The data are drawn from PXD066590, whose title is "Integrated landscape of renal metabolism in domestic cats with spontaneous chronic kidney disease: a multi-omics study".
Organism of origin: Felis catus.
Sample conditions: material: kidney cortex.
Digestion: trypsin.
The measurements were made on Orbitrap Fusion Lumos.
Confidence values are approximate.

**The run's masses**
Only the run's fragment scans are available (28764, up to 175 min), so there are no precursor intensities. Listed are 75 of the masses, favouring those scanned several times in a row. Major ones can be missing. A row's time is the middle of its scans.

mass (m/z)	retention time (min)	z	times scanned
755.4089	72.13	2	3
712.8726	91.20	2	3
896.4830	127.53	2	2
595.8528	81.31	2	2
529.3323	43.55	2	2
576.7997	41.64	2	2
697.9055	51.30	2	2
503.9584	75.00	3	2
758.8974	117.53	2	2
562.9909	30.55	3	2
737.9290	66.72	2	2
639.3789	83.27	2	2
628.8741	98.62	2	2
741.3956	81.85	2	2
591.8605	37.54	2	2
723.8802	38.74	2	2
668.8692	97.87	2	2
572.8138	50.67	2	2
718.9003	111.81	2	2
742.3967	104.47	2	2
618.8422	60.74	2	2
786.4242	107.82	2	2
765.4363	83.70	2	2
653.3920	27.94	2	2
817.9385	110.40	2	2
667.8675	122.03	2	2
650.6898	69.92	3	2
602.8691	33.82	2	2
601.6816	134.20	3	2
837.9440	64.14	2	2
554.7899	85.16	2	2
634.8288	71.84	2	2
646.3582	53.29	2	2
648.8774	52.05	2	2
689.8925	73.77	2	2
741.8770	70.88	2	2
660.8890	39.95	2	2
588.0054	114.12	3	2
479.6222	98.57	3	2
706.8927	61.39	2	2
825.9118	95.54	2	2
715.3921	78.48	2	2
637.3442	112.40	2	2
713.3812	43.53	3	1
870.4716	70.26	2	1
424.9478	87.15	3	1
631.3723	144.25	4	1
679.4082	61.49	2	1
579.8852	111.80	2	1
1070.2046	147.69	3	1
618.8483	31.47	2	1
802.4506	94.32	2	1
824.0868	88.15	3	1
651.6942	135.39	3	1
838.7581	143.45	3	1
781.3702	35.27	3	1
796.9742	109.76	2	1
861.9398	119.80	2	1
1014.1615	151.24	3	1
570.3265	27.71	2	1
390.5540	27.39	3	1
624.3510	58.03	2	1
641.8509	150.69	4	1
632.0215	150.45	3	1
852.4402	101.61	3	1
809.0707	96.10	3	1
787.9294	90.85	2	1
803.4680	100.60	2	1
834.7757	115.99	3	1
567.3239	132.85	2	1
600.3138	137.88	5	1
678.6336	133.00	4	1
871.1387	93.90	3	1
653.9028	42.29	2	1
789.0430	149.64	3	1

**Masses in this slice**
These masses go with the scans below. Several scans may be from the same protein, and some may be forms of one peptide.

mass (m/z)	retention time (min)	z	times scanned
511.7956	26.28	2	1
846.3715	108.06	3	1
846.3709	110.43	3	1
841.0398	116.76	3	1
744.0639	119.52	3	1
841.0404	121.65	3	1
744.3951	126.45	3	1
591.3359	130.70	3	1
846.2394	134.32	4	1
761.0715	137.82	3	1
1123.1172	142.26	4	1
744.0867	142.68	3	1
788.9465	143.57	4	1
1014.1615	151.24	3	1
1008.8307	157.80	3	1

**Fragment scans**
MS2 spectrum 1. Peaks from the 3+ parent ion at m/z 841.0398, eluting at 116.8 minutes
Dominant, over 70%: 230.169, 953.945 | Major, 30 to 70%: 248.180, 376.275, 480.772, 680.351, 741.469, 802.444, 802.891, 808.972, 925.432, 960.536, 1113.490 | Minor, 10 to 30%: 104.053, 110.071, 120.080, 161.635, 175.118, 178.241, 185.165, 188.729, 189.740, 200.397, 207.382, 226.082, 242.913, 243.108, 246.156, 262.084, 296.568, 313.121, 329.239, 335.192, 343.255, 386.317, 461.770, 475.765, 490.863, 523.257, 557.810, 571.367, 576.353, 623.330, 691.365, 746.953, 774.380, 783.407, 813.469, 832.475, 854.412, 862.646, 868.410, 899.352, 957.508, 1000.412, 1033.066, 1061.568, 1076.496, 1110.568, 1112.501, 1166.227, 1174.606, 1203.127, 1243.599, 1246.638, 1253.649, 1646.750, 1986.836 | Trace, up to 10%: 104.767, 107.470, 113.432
Best hit: [+229.1629]-EEK[+229.1629]DPGMGGMGGMGGGMGGGM[+15.9949]F
Confidence in the match: 95%
Assigned peaks: immonium M at 104.053, immonium F at 120.080, tag ion at 230.169, int. GGM[+15.9949] at 262.084, y2 at 313.121, b4(2+) at 480.772, b6(2+) at 557.810, b7(2+) at 623.330, b9(2+) at 680.351, b11(2+) at 774.380, b12(2+) at 802.891, b13(2+) at 868.410, b15(2+) at 925.432, b16(2+) at 953.945, b4 at 960.536

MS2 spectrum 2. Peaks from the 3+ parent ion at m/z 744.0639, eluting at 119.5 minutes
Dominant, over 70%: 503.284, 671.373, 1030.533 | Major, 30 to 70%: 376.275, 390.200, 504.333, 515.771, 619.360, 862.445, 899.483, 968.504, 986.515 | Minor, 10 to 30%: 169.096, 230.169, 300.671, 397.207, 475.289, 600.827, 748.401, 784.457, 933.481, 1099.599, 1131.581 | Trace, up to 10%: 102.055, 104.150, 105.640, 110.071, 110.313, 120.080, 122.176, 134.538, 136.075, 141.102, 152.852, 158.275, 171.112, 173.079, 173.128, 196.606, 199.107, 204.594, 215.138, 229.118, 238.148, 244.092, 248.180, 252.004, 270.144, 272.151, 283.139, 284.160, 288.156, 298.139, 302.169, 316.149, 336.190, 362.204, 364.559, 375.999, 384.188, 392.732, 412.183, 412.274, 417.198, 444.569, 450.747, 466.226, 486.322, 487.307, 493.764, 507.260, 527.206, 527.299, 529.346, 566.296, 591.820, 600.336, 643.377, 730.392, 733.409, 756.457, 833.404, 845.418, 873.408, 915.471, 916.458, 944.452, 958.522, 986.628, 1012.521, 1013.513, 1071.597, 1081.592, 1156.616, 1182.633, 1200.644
Best hit: [+229.1629]-C[+57.0215]IPALDSITPANEDQK[+229.1629]
Confidence in the match: 99%
Assigned peaks: immonium E at 102.055, int. PA-CO at 141.102, int. PA at 169.096, int. TP-CO at 171.112, int. TP at 199.107, int. IT at 215.138, int. LD at 229.118, tag ion at 230.169, int. NE at 244.092, int. TPA at 270.144, int. PAN at 283.139, int. SIT-H2O at 284.160, int. LDS-H2O at 298.139, int. SIT at 302.169, int. LDS at 316.149, a1 at 362.204, y1 at 376.275, int. TPAN at 384.188, b1 at 390.200, int. PALD at 397.207, int. PANE at 412.183, int. DSIT at 417.198, a2 at 475.289, y2-H2O at 486.322, y2-NH3 at 487.307, b2 at 503.284, y2 at 504.333, y7-NH3(2+) at 507.260, y7(2+) at 515.771, int. PANED at 527.206, y8(2+) at 566.296, b3 at 600.336, y3 at 619.360, a4 at 643.377, b4 at 671.373, y4-H2O at 730.392, y4 at 748.401, a5 at 756.457, b5 at 784.457, y5-NH3 at 845.418, y5 at 862.445, b6 at 899.483, y6-H2O at 915.471, y6-NH3 at 916.458, y6 at 933.481, a7 at 958.522, b7-H2O at 968.504, b7 at 986.515, y7-H2O at 1012.521, y7-NH3 at 1013.513, y7 at 1030.533, a8 at 1071.597, b8-H2O at 1081.592, b8 at 1099.599, y8 at 1131.581, b9-H2O at 1182.633, b9 at 1200.644

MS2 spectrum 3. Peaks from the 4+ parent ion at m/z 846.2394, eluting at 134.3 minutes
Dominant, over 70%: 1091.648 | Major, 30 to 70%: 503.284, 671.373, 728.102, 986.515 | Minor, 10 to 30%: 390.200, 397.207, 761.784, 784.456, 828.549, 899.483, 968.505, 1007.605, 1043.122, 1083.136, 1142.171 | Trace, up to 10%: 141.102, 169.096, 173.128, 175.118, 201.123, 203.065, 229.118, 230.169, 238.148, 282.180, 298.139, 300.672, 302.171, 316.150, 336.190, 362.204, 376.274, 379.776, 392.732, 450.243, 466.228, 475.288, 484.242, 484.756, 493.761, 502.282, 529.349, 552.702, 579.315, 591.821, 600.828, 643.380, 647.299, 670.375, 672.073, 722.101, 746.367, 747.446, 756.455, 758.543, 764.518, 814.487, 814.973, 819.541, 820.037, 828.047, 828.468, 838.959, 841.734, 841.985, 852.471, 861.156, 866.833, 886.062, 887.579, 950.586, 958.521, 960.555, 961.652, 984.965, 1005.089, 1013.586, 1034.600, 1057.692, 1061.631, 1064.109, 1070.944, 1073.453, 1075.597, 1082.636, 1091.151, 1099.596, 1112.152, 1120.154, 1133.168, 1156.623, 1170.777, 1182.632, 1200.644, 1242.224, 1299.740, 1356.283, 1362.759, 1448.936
Relative to scan 2, the neutral mass is about 1151.76 Da heavier. Recurring here: that scan's b1, b2, b4, b5, b6, b7, b8 and b9. Moved by the same mass, divided by the ion's charge: scan 2's y7(2+) to 1091.648 (y15(2+) here), y8(2+) to 1142.171 (y16(2+) here).
Best hit: [+229.1629]-C[+57.0215]IPALDSITPANEDQK[+229.1629]IGIEIIK[+229.1629]R
Confidence in the match: 99%
Assigned peaks: int. PA-CO at 141.102, int. PA at 169.096, int. SI-CO at 173.128, y1 at 175.118, int. SI at 201.123, int. DS at 203.065, int. LD at 229.118, tag ion at 230.169, int. IPA at 282.180, int. LDS-H2O at 298.139, int. SIT at 302.171, int. LDS at 316.150, a1 at 362.204, y4(2+) at 379.776, b1 at 390.200, int. PALD at 397.207, a2 at 475.288, int. PALDS at 484.242, b2 at 503.284, y7(2+) at 529.349, y10(3+) at 552.702, a4 at 643.380, b4 at 671.373, y13(3+) at 672.073, y15(3+) at 728.102, y4 at 758.543, y16(3+) at 761.784, y9(2+) at 764.518, b5 at 784.456, y10-H2O(2+) at 819.541, y10-NH3(2+) at 820.037, y10(2+) at 828.549, precursor-H2O(4+) at 841.734, precursor-NH3(4+) at 841.985, y19(3+) at 866.833, y11(2+) at 886.062, y5 at 887.579, b6 at 899.483, y12(2+) at 950.586, a7 at 958.521, y22(3+) at 960.555, b7-H2O at 968.505, b7 at 986.515, y13(2+) at 1007.605, y14-NH3(2+) at 1034.600, y14(2+) at 1043.122, y7 at 1057.692, y15-H2O(2+) at 1082.636, y15-NH3(2+) at 1083.136, y15(2+) at 1091.648, b8 at 1099.596, y16-H2O(2+) at 1133.168, y16(2+) at 1142.171, y8 at 1170.777, b9-H2O at 1182.632, b9 at 1200.644, y18(2+) at 1242.224, y19(2+) at 1299.740, y20(2+) at 1356.283

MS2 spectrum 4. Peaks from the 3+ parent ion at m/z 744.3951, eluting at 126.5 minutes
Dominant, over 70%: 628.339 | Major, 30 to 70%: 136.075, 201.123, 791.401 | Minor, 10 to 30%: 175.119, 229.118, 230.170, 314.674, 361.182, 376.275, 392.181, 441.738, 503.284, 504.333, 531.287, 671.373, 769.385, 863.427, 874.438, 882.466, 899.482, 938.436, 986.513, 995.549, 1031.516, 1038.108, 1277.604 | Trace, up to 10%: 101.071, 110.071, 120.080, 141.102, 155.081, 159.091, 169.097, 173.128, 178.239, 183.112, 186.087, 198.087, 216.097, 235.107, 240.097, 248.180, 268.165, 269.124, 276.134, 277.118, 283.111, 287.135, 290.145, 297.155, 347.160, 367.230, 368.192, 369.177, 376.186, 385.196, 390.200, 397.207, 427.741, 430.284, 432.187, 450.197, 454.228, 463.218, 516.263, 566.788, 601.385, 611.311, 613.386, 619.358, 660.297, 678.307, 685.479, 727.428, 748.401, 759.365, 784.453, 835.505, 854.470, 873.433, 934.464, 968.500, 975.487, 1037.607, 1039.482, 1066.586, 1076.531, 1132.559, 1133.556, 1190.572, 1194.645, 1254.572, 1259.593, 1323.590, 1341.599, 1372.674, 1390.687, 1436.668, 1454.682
Against scan 2, this peptide measures about 0.99 Da heavier. The peaks in common include scan 2's b4, b5, b6, b7, y1, y2, y3 and y4. Moved by the same mass, divided by the ion's charge: that scan's y5 to 863.427, y6 to 934.464, y7 to 1031.516, y7(2+) to 516.263, y8 to 1132.559.
Best hit: [+229.1629]-C[+57.0215]IPALDSITPAN[+0.9840]EDQK[+229.1629]
Confidence in the match: 99%
Assigned peaks: immonium Q at 101.071, tag ion at 230.170, y1 at 376.275, b1 at 390.200, b2 at 503.284, y2 at 504.333, y7(2+) at 516.263, y8(2+) at 566.788, y3 at 619.358, b4 at 671.373, y4 at 748.401, b5 at 784.453, y5 at 863.427, b6 at 899.482, y6 at 934.464, b7-H2O at 968.500, b7 at 986.513, y7 at 1031.516, y8 at 1132.559

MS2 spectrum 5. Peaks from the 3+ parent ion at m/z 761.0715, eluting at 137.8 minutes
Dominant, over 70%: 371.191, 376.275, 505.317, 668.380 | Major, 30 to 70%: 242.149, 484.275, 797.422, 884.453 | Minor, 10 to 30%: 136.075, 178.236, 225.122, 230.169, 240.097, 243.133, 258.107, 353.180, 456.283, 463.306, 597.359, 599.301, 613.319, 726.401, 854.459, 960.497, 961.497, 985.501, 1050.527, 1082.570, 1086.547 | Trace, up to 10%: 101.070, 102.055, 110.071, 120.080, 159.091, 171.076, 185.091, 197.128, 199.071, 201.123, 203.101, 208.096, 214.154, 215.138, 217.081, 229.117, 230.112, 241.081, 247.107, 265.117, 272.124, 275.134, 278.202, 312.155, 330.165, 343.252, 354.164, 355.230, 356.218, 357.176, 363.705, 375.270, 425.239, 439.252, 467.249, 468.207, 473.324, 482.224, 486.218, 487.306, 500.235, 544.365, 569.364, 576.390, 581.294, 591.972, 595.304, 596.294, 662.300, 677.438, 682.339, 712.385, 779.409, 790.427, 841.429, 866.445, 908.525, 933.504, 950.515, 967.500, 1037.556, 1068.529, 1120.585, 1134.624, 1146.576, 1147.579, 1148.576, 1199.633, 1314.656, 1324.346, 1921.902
Best hit: IQEIIEQLDITTSEYEK[+229.1629]
Confidence in the match: 99%
Assigned peaks: immonium Q at 101.070, immonium E at 102.055, immonium Y at 136.075, int. TT-H2O at 185.091, int. IT-H2O at 197.128, int. SE-H2O at 199.071, int. LD-CO at 201.123, int. TT at 203.101, a2 at 214.154, int. IT at 215.138, int. SE at 217.081, b2-NH3 at 225.122, int. LD at 229.117, int. QE-CO at 230.112, tag ion at 230.169, int. QE-H2O at 240.097, b2 at 242.149, int. EI at 243.133, int. QE at 258.107, int. DIT-H2O at 312.155, int. DIT at 330.165, b3-H2O at 353.180, b3-NH3 at 354.164, int. EII at 356.218, int. QLD at 357.176, b3 at 371.191, y1 at 376.275, a4 at 456.283, b4-NH3 at 467.249, b4 at 484.275, int. EQLD at 486.218, y2-H2O at 487.306, y2 at 505.317, a5 at 569.364, b5 at 597.359, y3 at 668.380, b6 at 726.401, y4-H2O at 779.409, y4 at 797.422, b7 at 854.459, y5-H2O at 866.445, y5 at 884.453, b8-NH3 at 950.515, y6 at 985.501, y7-H2O at 1068.529, b9 at 1082.570, y7 at 1086.547, y8 at 1199.633, y9 at 1314.656

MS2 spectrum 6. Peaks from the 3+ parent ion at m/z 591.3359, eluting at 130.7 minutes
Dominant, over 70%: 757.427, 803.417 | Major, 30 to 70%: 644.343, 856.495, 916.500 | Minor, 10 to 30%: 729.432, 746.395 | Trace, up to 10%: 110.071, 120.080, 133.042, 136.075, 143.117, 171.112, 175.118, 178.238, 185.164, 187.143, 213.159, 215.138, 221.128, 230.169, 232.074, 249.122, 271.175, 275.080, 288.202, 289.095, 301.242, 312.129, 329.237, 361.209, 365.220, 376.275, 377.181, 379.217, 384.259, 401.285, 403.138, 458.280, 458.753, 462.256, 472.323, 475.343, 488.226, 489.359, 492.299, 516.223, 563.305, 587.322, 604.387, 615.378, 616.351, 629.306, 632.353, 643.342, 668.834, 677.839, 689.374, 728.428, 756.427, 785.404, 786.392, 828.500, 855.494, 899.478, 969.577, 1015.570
Best hit: [+229.1629]-VEEGIVLGGGC[+57.0215]ALLR
Confidence in the match: 99%
Assigned peaks: immonium C(cam) at 133.042, int. GI-CO at 143.117, int. GI at 171.112, y1 at 175.118, int. IV-CO at 185.164, int. IV at 213.159, tag ion at 230.169, int. C[+57.0215]A at 232.074, y2-NH3 at 271.175, int. GGC[+57.0215] at 275.080, y2 at 288.202, int. GC[+57.0215]A at 289.095, a1 at 301.242, b1 at 329.237, y3-NH3 at 384.259, y3 at 401.285, b2 at 458.280, y9(2+) at 458.753, y4 at 472.323, b3 at 587.322, a4 at 616.351, y5 at 632.353, b4 at 644.343, y6 at 689.374, a5 at 729.432, y7 at 746.395, b5 at 757.427, y8-NH3 at 786.392, y8 at 803.417, a6 at 828.500, b6 at 856.495, y9-NH3 at 899.478, y9 at 916.500, b7 at 969.577, y10 at 1015.570

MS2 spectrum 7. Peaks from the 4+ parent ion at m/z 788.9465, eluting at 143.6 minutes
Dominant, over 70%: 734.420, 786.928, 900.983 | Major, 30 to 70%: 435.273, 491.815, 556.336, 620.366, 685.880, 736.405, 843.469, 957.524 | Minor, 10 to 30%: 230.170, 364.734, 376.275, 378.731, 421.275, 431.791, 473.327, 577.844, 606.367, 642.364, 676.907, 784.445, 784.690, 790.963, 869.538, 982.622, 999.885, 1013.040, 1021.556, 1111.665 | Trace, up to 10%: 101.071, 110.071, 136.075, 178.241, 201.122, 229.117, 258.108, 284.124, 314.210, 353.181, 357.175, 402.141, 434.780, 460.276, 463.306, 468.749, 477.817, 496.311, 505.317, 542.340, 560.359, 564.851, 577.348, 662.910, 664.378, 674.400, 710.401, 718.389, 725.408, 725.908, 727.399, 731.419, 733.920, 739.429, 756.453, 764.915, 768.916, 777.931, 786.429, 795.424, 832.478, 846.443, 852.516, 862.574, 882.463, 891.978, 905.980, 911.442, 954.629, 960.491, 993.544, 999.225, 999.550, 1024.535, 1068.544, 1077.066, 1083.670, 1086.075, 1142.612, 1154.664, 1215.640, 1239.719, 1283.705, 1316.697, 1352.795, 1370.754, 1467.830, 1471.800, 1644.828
Best hit: [+229.1629]-RIQEIIEQLDITTSEYEK[+229.1629]EK[+229.1629]
Confidence in the match: 99%
Assigned peaks: immonium Q at 101.071, immonium Y at 136.075, int. LD-CO at 201.122, int. LD at 229.117, tag ion at 230.170, int. QE at 258.108, b3(2+) at 314.210, int. QLD at 357.175, y1 at 376.275, b4(2+) at 378.731, y3(2+) at 431.791, b5(2+) at 435.273, b6(2+) at 491.815, y4(2+) at 496.311, y2 at 505.317, b7(2+) at 556.336, y5(2+) at 577.844, b8(2+) at 620.366, y6(2+) at 642.364, b9(2+) at 676.907, y7(2+) at 685.880, b10-H2O(2+) at 725.408, b10-NH3(2+) at 725.908, y8-H2O(2+) at 727.399, b10(2+) at 734.420, y8(2+) at 736.405, b4-NH3 at 739.429, b4 at 756.453, precursor-H2O(4+) at 784.445, precursor-NH3(4+) at 784.690, y9(2+) at 786.928, b11(2+) at 790.963, b12-H2O(2+) at 832.478, y10(2+) at 843.469, b5-NH3 at 852.516, y3 at 862.574, b5 at 869.538, y11-H2O(2+) at 891.978, y11(2+) at 900.983, a6 at 954.629, y12(2+) at 957.524, b6 at 982.622, y13-NH3(2+) at 1013.040, y13(2+) at 1021.556, y14-H2O(2+) at 1077.066, a7 at 1083.670, y14(2+) at 1086.075, b7 at 1111.665, y15(2+) at 1142.612, b8 at 1239.719, b9 at 1352.795, y7 at 1370.754, b10 at 1467.830, y8 at 1471.800

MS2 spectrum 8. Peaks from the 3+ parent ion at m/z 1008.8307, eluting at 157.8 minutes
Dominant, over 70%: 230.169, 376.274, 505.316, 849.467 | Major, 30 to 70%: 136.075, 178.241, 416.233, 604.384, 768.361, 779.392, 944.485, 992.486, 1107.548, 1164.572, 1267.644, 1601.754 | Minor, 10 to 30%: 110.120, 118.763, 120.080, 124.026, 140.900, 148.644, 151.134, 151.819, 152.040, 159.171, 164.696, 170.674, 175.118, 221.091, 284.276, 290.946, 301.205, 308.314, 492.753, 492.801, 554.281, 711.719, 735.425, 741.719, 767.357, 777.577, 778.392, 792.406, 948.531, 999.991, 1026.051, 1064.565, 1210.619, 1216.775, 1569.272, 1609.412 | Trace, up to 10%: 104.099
Best hit: [+229.1629]-IM[+15.9949]QSSSEVGYDAMLGDFVNMVEK[+229.1629]
Confidence in the match: 99%
Assigned peaks: immonium F at 120.080, immonium Y at 136.075, int. GY at 221.091, tag ion at 230.169, y1 at 376.274, y5-H2O(2+) at 416.233, y2 at 505.316, y3 at 604.384, y4 at 735.425, b5 at 792.406, y5 at 849.467, b7-CH4SO at 944.485, y6 at 948.531, y16-H2O(2+) at 999.991, b8 at 1107.548, b9 at 1164.572, y8 at 1210.619, y9 at 1267.644

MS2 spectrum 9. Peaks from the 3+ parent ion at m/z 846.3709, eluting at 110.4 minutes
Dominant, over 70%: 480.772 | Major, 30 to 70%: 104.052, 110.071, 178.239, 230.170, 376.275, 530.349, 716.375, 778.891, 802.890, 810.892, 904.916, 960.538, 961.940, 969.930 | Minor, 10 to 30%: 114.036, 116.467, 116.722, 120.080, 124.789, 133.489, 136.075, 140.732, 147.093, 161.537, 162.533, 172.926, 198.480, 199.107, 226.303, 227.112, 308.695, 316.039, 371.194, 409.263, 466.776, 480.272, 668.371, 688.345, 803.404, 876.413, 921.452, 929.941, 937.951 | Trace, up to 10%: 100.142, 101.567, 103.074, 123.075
Best hit: [+229.1629]-EEK[+229.1629]DPGM[+15.9949]GGMGGMGGGMGGGM[+15.9949]F
Confidence in the match: 40%
Also possible: [+229.1629]-EEK[+229.1629]DPGM[+15.9949]GGMGGMGGGM[+15.9949]GGGMF (30%); [+229.1629]-EEK[+229.1629]DPGMGGM[+15.9949]GGMGGGMGGGM[+15.9949]F (5%); another sequence or form (25%)
Positional isomers that this scan does not fully resolve.
Assigned peaks for the leading candidate: immonium M at 104.052, immonium F at 120.080, tag ion at 230.170, b4(2+) at 480.772, b9(2+) at 688.345, b12(2+) at 810.892, b13(2+) at 876.413, b14(2+) at 904.916, b4 at 960.538, b16(2+) at 961.940

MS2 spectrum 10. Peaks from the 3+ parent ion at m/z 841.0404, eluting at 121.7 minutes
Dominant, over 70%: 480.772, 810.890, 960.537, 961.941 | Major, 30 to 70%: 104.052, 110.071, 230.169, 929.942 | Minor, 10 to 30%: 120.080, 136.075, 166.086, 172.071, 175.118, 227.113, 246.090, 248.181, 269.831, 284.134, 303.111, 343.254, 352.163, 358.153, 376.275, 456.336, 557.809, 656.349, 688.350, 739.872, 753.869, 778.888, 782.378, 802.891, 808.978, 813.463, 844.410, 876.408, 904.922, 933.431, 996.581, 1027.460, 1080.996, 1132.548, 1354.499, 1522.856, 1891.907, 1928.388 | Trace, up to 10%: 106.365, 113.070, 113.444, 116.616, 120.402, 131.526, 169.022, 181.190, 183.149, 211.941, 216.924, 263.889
Same precursor as scan 1, but 5 min later. A modification may sit on another residue here, which would move the fragments between the two sites. Recurring here: scan 1's b4, b4(2+) and b6(2+).
Best hit: [+229.1629]-EEK[+229.1629]DPGM[+15.9949]GGMGGMGGGMGGGMF
Confidence in the match: 90%
Also possible: [+229.1629]-EEK[+229.1629]DPGMGGM[+15.9949]GGMGGGMGGGMF (10%)
Positional isomers that this scan does not fully resolve.
Assigned peaks for the leading candidate: immonium M at 104.052, immonium F at 120.080, y1 at 166.086, int. GGG at 172.071, tag ion at 230.169, int. GGM at 246.090, int. GGMG at 303.111, b4(2+) at 480.772, b6(2+) at 557.809, b9(2+) at 688.350, b10(2+) at 753.869, b11(2+) at 782.378, b12(2+) at 810.890, b13(2+) at 876.408, b14(2+) at 904.922, b15(2+) at 933.431, b4 at 960.537, b16(2+) at 961.941, b17(2+) at 1027.460

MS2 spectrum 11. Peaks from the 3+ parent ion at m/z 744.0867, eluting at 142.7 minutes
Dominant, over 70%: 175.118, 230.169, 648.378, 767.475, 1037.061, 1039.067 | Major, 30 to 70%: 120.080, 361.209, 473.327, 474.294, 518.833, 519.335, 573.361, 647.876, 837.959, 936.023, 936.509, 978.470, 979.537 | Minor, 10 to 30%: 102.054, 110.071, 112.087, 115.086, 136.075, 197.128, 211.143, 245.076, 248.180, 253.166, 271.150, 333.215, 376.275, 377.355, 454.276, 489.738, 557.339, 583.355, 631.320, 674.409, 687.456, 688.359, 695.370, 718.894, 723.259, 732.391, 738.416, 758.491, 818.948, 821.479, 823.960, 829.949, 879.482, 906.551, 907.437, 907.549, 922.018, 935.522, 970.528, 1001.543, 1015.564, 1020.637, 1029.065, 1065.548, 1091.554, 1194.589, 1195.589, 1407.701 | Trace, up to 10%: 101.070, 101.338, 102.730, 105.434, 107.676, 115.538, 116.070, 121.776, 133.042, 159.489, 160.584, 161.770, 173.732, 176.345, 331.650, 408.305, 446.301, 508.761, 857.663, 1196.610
Best hit: [+229.1629]-MLVTFDEELRPLPVSVR
Confidence in the match: 99%
Assigned peaks: immonium E at 102.054, immonium R-NH3 at 112.087, immonium F at 120.080, y1 at 175.118, tag ion at 230.169, a1 at 333.215, b1 at 361.209, a2 at 446.301, b2 at 474.294, y9(2+) at 518.833, y5 at 557.339, b3 at 573.361, y10(2+) at 583.355, y11(2+) at 647.876, y11(2+) 13C at 648.378, b4 at 674.409, b10(2+) at 732.391, precursor-NH3(3+) at 738.416, y7 at 767.475, b5 at 821.479, y8-NH3 at 906.551, b14(2+) at 935.522, b6 at 936.509, b15-NH3(2+) at 970.528, b7 at 1065.548, b8 at 1194.589

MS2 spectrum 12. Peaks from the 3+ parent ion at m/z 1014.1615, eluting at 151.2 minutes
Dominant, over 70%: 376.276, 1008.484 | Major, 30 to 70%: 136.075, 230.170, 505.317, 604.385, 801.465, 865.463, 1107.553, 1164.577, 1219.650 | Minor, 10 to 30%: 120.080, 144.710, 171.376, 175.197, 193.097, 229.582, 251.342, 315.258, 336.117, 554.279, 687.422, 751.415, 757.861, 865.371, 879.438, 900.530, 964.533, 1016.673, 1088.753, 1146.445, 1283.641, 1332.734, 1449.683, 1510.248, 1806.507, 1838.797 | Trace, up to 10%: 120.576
Against scan 8, this peptide measures about 15.99 Da heavier. Recurring here: scan 8's b8, b9, y1, y2 and y3. Moved by the same mass: scan 8's y4 to 751.415, y5 to 865.463, y6 to 964.533, y9 to 1283.641.
Best hit: [+229.1629]-IM[+15.9949]QSSSEVGYDAMLGDFVNM[+15.9949]VEK[+229.1629]
Confidence in the match: 99%
Assigned peaks: immonium F at 120.080, immonium Y at 136.075, tag ion at 230.170, a1 at 315.258, int. GYD at 336.117, y1 at 376.276, y2 at 505.317, y3 at 604.385, y4-CH4SO at 687.422, y4 at 751.415, y5-CH4SO at 801.465, y5 at 865.463, b6 at 879.438, y6-CH4SO at 900.530, y6 at 964.533, b7 at 1008.484, b8 at 1107.553, b9 at 1164.577, y9-CH4SO at 1219.650, y9 at 1283.641, y10-CH4SO at 1332.734

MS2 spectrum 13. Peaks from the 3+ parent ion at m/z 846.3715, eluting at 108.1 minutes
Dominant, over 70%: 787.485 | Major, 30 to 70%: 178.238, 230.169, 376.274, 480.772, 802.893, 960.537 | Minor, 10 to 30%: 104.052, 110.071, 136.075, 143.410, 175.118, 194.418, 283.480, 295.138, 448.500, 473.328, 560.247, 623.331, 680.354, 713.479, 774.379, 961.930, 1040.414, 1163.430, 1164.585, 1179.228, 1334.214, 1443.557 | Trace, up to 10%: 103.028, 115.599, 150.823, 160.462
Best hit: [+229.1629]-EEK[+229.1629]DPGMGGMGGM[+15.9949]GGGMGGGM[+15.9949]F
Confidence in the match: 35%
Also possible: [+229.1629]-EEK[+229.1629]DPGMGGMGGM[+15.9949]GGGM[+15.9949]GGGMF (30%); [+229.1629]-EEK[+229.1629]DPGMGGMGGMGGGM[+15.9949]GGGM[+15.9949]F (25%)
Positional isomers that this scan does not fully resolve.
Assigned peaks for the leading candidate: immonium M at 104.052, tag ion at 230.169, b4(2+) at 480.772, b7(2+) at 623.331, b9(2+) at 680.354, b11(2+) at 774.379, b12(2+) at 802.893, b4 at 960.537, b16(2+) at 961.930

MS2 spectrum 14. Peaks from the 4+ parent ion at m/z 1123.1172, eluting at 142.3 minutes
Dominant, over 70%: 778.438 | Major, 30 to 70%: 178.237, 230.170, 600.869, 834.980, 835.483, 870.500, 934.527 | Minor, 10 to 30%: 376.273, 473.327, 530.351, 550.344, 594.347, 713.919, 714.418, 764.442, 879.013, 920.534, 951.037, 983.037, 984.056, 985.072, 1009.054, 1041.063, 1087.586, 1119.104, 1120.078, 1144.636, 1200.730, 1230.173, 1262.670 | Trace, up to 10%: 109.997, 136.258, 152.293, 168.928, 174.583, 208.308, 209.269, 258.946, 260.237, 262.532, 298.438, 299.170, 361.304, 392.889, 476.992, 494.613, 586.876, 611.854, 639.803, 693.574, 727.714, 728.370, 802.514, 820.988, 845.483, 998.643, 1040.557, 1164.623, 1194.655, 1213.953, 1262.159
Best hit: [+229.1629]-QSK[+229.1629]PVTTPEEIAQVATISAN[+0.9840]GDK[+229.1629]EIGNIISDAM[+15.9949]K[+229.1629]
Confidence in the match: 80%
Also possible: another sequence or form (20%)
Assigned peaks: tag ion at 230.170, int. AQV at 299.170, y1 at 376.273, y3-CH4SO at 530.351, b6(2+) at 550.344, y3 at 594.347, b7(2+) at 600.869, b9(2+) at 713.919, b9(2+) 13C at 714.418, b10(2+) at 778.438, b3 at 802.514, b11(2+) at 834.980, b11(2+) 13C at 835.483, b12(2+) at 870.500, b13(2+) at 934.527, y14-CH4SO(2+) at 951.037, y14(2+) at 983.037, b14(2+) at 984.056, b5 at 998.643, y15(2+) at 1040.557, y15(2+) 13C at 1041.063, y29(3+) at 1164.623, b7 at 1200.730, y20-CH4SO(2+) at 1230.173, y20(2+) at 1262.159, y20(2+) 13C at 1262.670

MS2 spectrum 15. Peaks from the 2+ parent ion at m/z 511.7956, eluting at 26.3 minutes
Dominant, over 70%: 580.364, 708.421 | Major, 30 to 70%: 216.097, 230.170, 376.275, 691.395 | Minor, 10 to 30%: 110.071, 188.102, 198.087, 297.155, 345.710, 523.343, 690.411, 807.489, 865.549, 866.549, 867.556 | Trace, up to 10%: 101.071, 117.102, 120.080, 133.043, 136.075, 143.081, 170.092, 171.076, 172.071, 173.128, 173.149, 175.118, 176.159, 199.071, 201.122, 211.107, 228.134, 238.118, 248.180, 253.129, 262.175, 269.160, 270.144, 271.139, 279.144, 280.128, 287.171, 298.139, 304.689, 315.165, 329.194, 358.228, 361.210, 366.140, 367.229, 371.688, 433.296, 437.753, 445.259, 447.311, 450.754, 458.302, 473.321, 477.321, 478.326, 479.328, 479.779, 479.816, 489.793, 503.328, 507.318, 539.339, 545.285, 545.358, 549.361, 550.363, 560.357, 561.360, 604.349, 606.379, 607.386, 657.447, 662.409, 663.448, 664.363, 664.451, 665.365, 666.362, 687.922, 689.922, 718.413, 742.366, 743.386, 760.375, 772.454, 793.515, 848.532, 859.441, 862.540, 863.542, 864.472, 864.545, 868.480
Best hit: no confident match

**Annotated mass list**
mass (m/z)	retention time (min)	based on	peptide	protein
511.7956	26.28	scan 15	not assigned	-
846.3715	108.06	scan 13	[+229.1629]-EEK[+229.1629]DPGMGGMGGM[+15.9949]GGGMGGGM[+15.9949]F (site uncertain)	60 kDa heat shock protein, mitochondrial (A0ABI7YC12)
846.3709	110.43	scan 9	[+229.1629]-EEK[+229.1629]DPGM[+15.9949]GGMGGMGGGMGGGM[+15.9949]F (only a guess)	60 kDa heat shock protein, mitochondrial (A0ABI7YC12), if the peptide is right
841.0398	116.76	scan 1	[+229.1629]-EEK[+229.1629]DPGMGGMGGMGGGMGGGM[+15.9949]F	60 kDa heat shock protein, mitochondrial (A0ABI7YC12)
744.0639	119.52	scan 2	[+229.1629]-C[+57.0215]IPALDSITPANEDQK[+229.1629]	60 kDa heat shock protein, mitochondrial (A0ABI7YC12)
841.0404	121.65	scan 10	[+229.1629]-EEK[+229.1629]DPGM[+15.9949]GGMGGMGGGMGGGMF (site uncertain)	60 kDa heat shock protein, mitochondrial (A0ABI7YC12)
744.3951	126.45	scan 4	[+229.1629]-C[+57.0215]IPALDSITPAN[+0.9840]EDQK[+229.1629]	60 kDa heat shock protein, mitochondrial (A0ABI7YC12)
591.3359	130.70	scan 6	[+229.1629]-VEEGIVLGGGC[+57.0215]ALLR	60 kDa heat shock protein, mitochondrial (A0ABI7YC12)
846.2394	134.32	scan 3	[+229.1629]-C[+57.0215]IPALDSITPANEDQK[+229.1629]IGIEIIK[+229.1629]R	60 kDa heat shock protein, mitochondrial (A0ABI7YC12)
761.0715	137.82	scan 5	IQEIIEQLDITTSEYEK[+229.1629]	60 kDa heat shock protein, mitochondrial (A0ABI7YC12)
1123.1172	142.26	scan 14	[+229.1629]-QSK[+229.1629]PVTTPEEIAQVATISAN[+0.9840]GDK[+229.1629]EIGNIISDAM[+15.9949]K[+229.1629] (uncertain)	60 kDa heat shock protein, mitochondrial (A0ABI7YC12), if the peptide is right
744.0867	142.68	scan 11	[+229.1629]-MLVTFDEELRPLPVSVR	PSMD2
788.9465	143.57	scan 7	[+229.1629]-RIQEIIEQLDITTSEYEK[+229.1629]EK[+229.1629]	60 kDa heat shock protein, mitochondrial (A0ABI7YC12)
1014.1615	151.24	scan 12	[+229.1629]-IM[+15.9949]QSSSEVGYDAMLGDFVNM[+15.9949]VEK[+229.1629]	60 kDa heat shock protein, mitochondrial (A0ABI7YC12)
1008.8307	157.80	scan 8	[+229.1629]-IM[+15.9949]QSSSEVGYDAMLGDFVNMVEK[+229.1629]	60 kDa heat shock protein, mitochondrial (A0ABI7YC12)

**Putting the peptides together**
- Scans 1, 2, 3, 4, 5, 6, 7, 8, 10, 12 and 13: 7 peptides of 60 kDa heat shock protein, mitochondrial (A0ABI7YC12). These scans cover residues 360-379, 422-460, 484-506 and 542-563 of its 563 residues. Scans 9 and 14 may belong here too.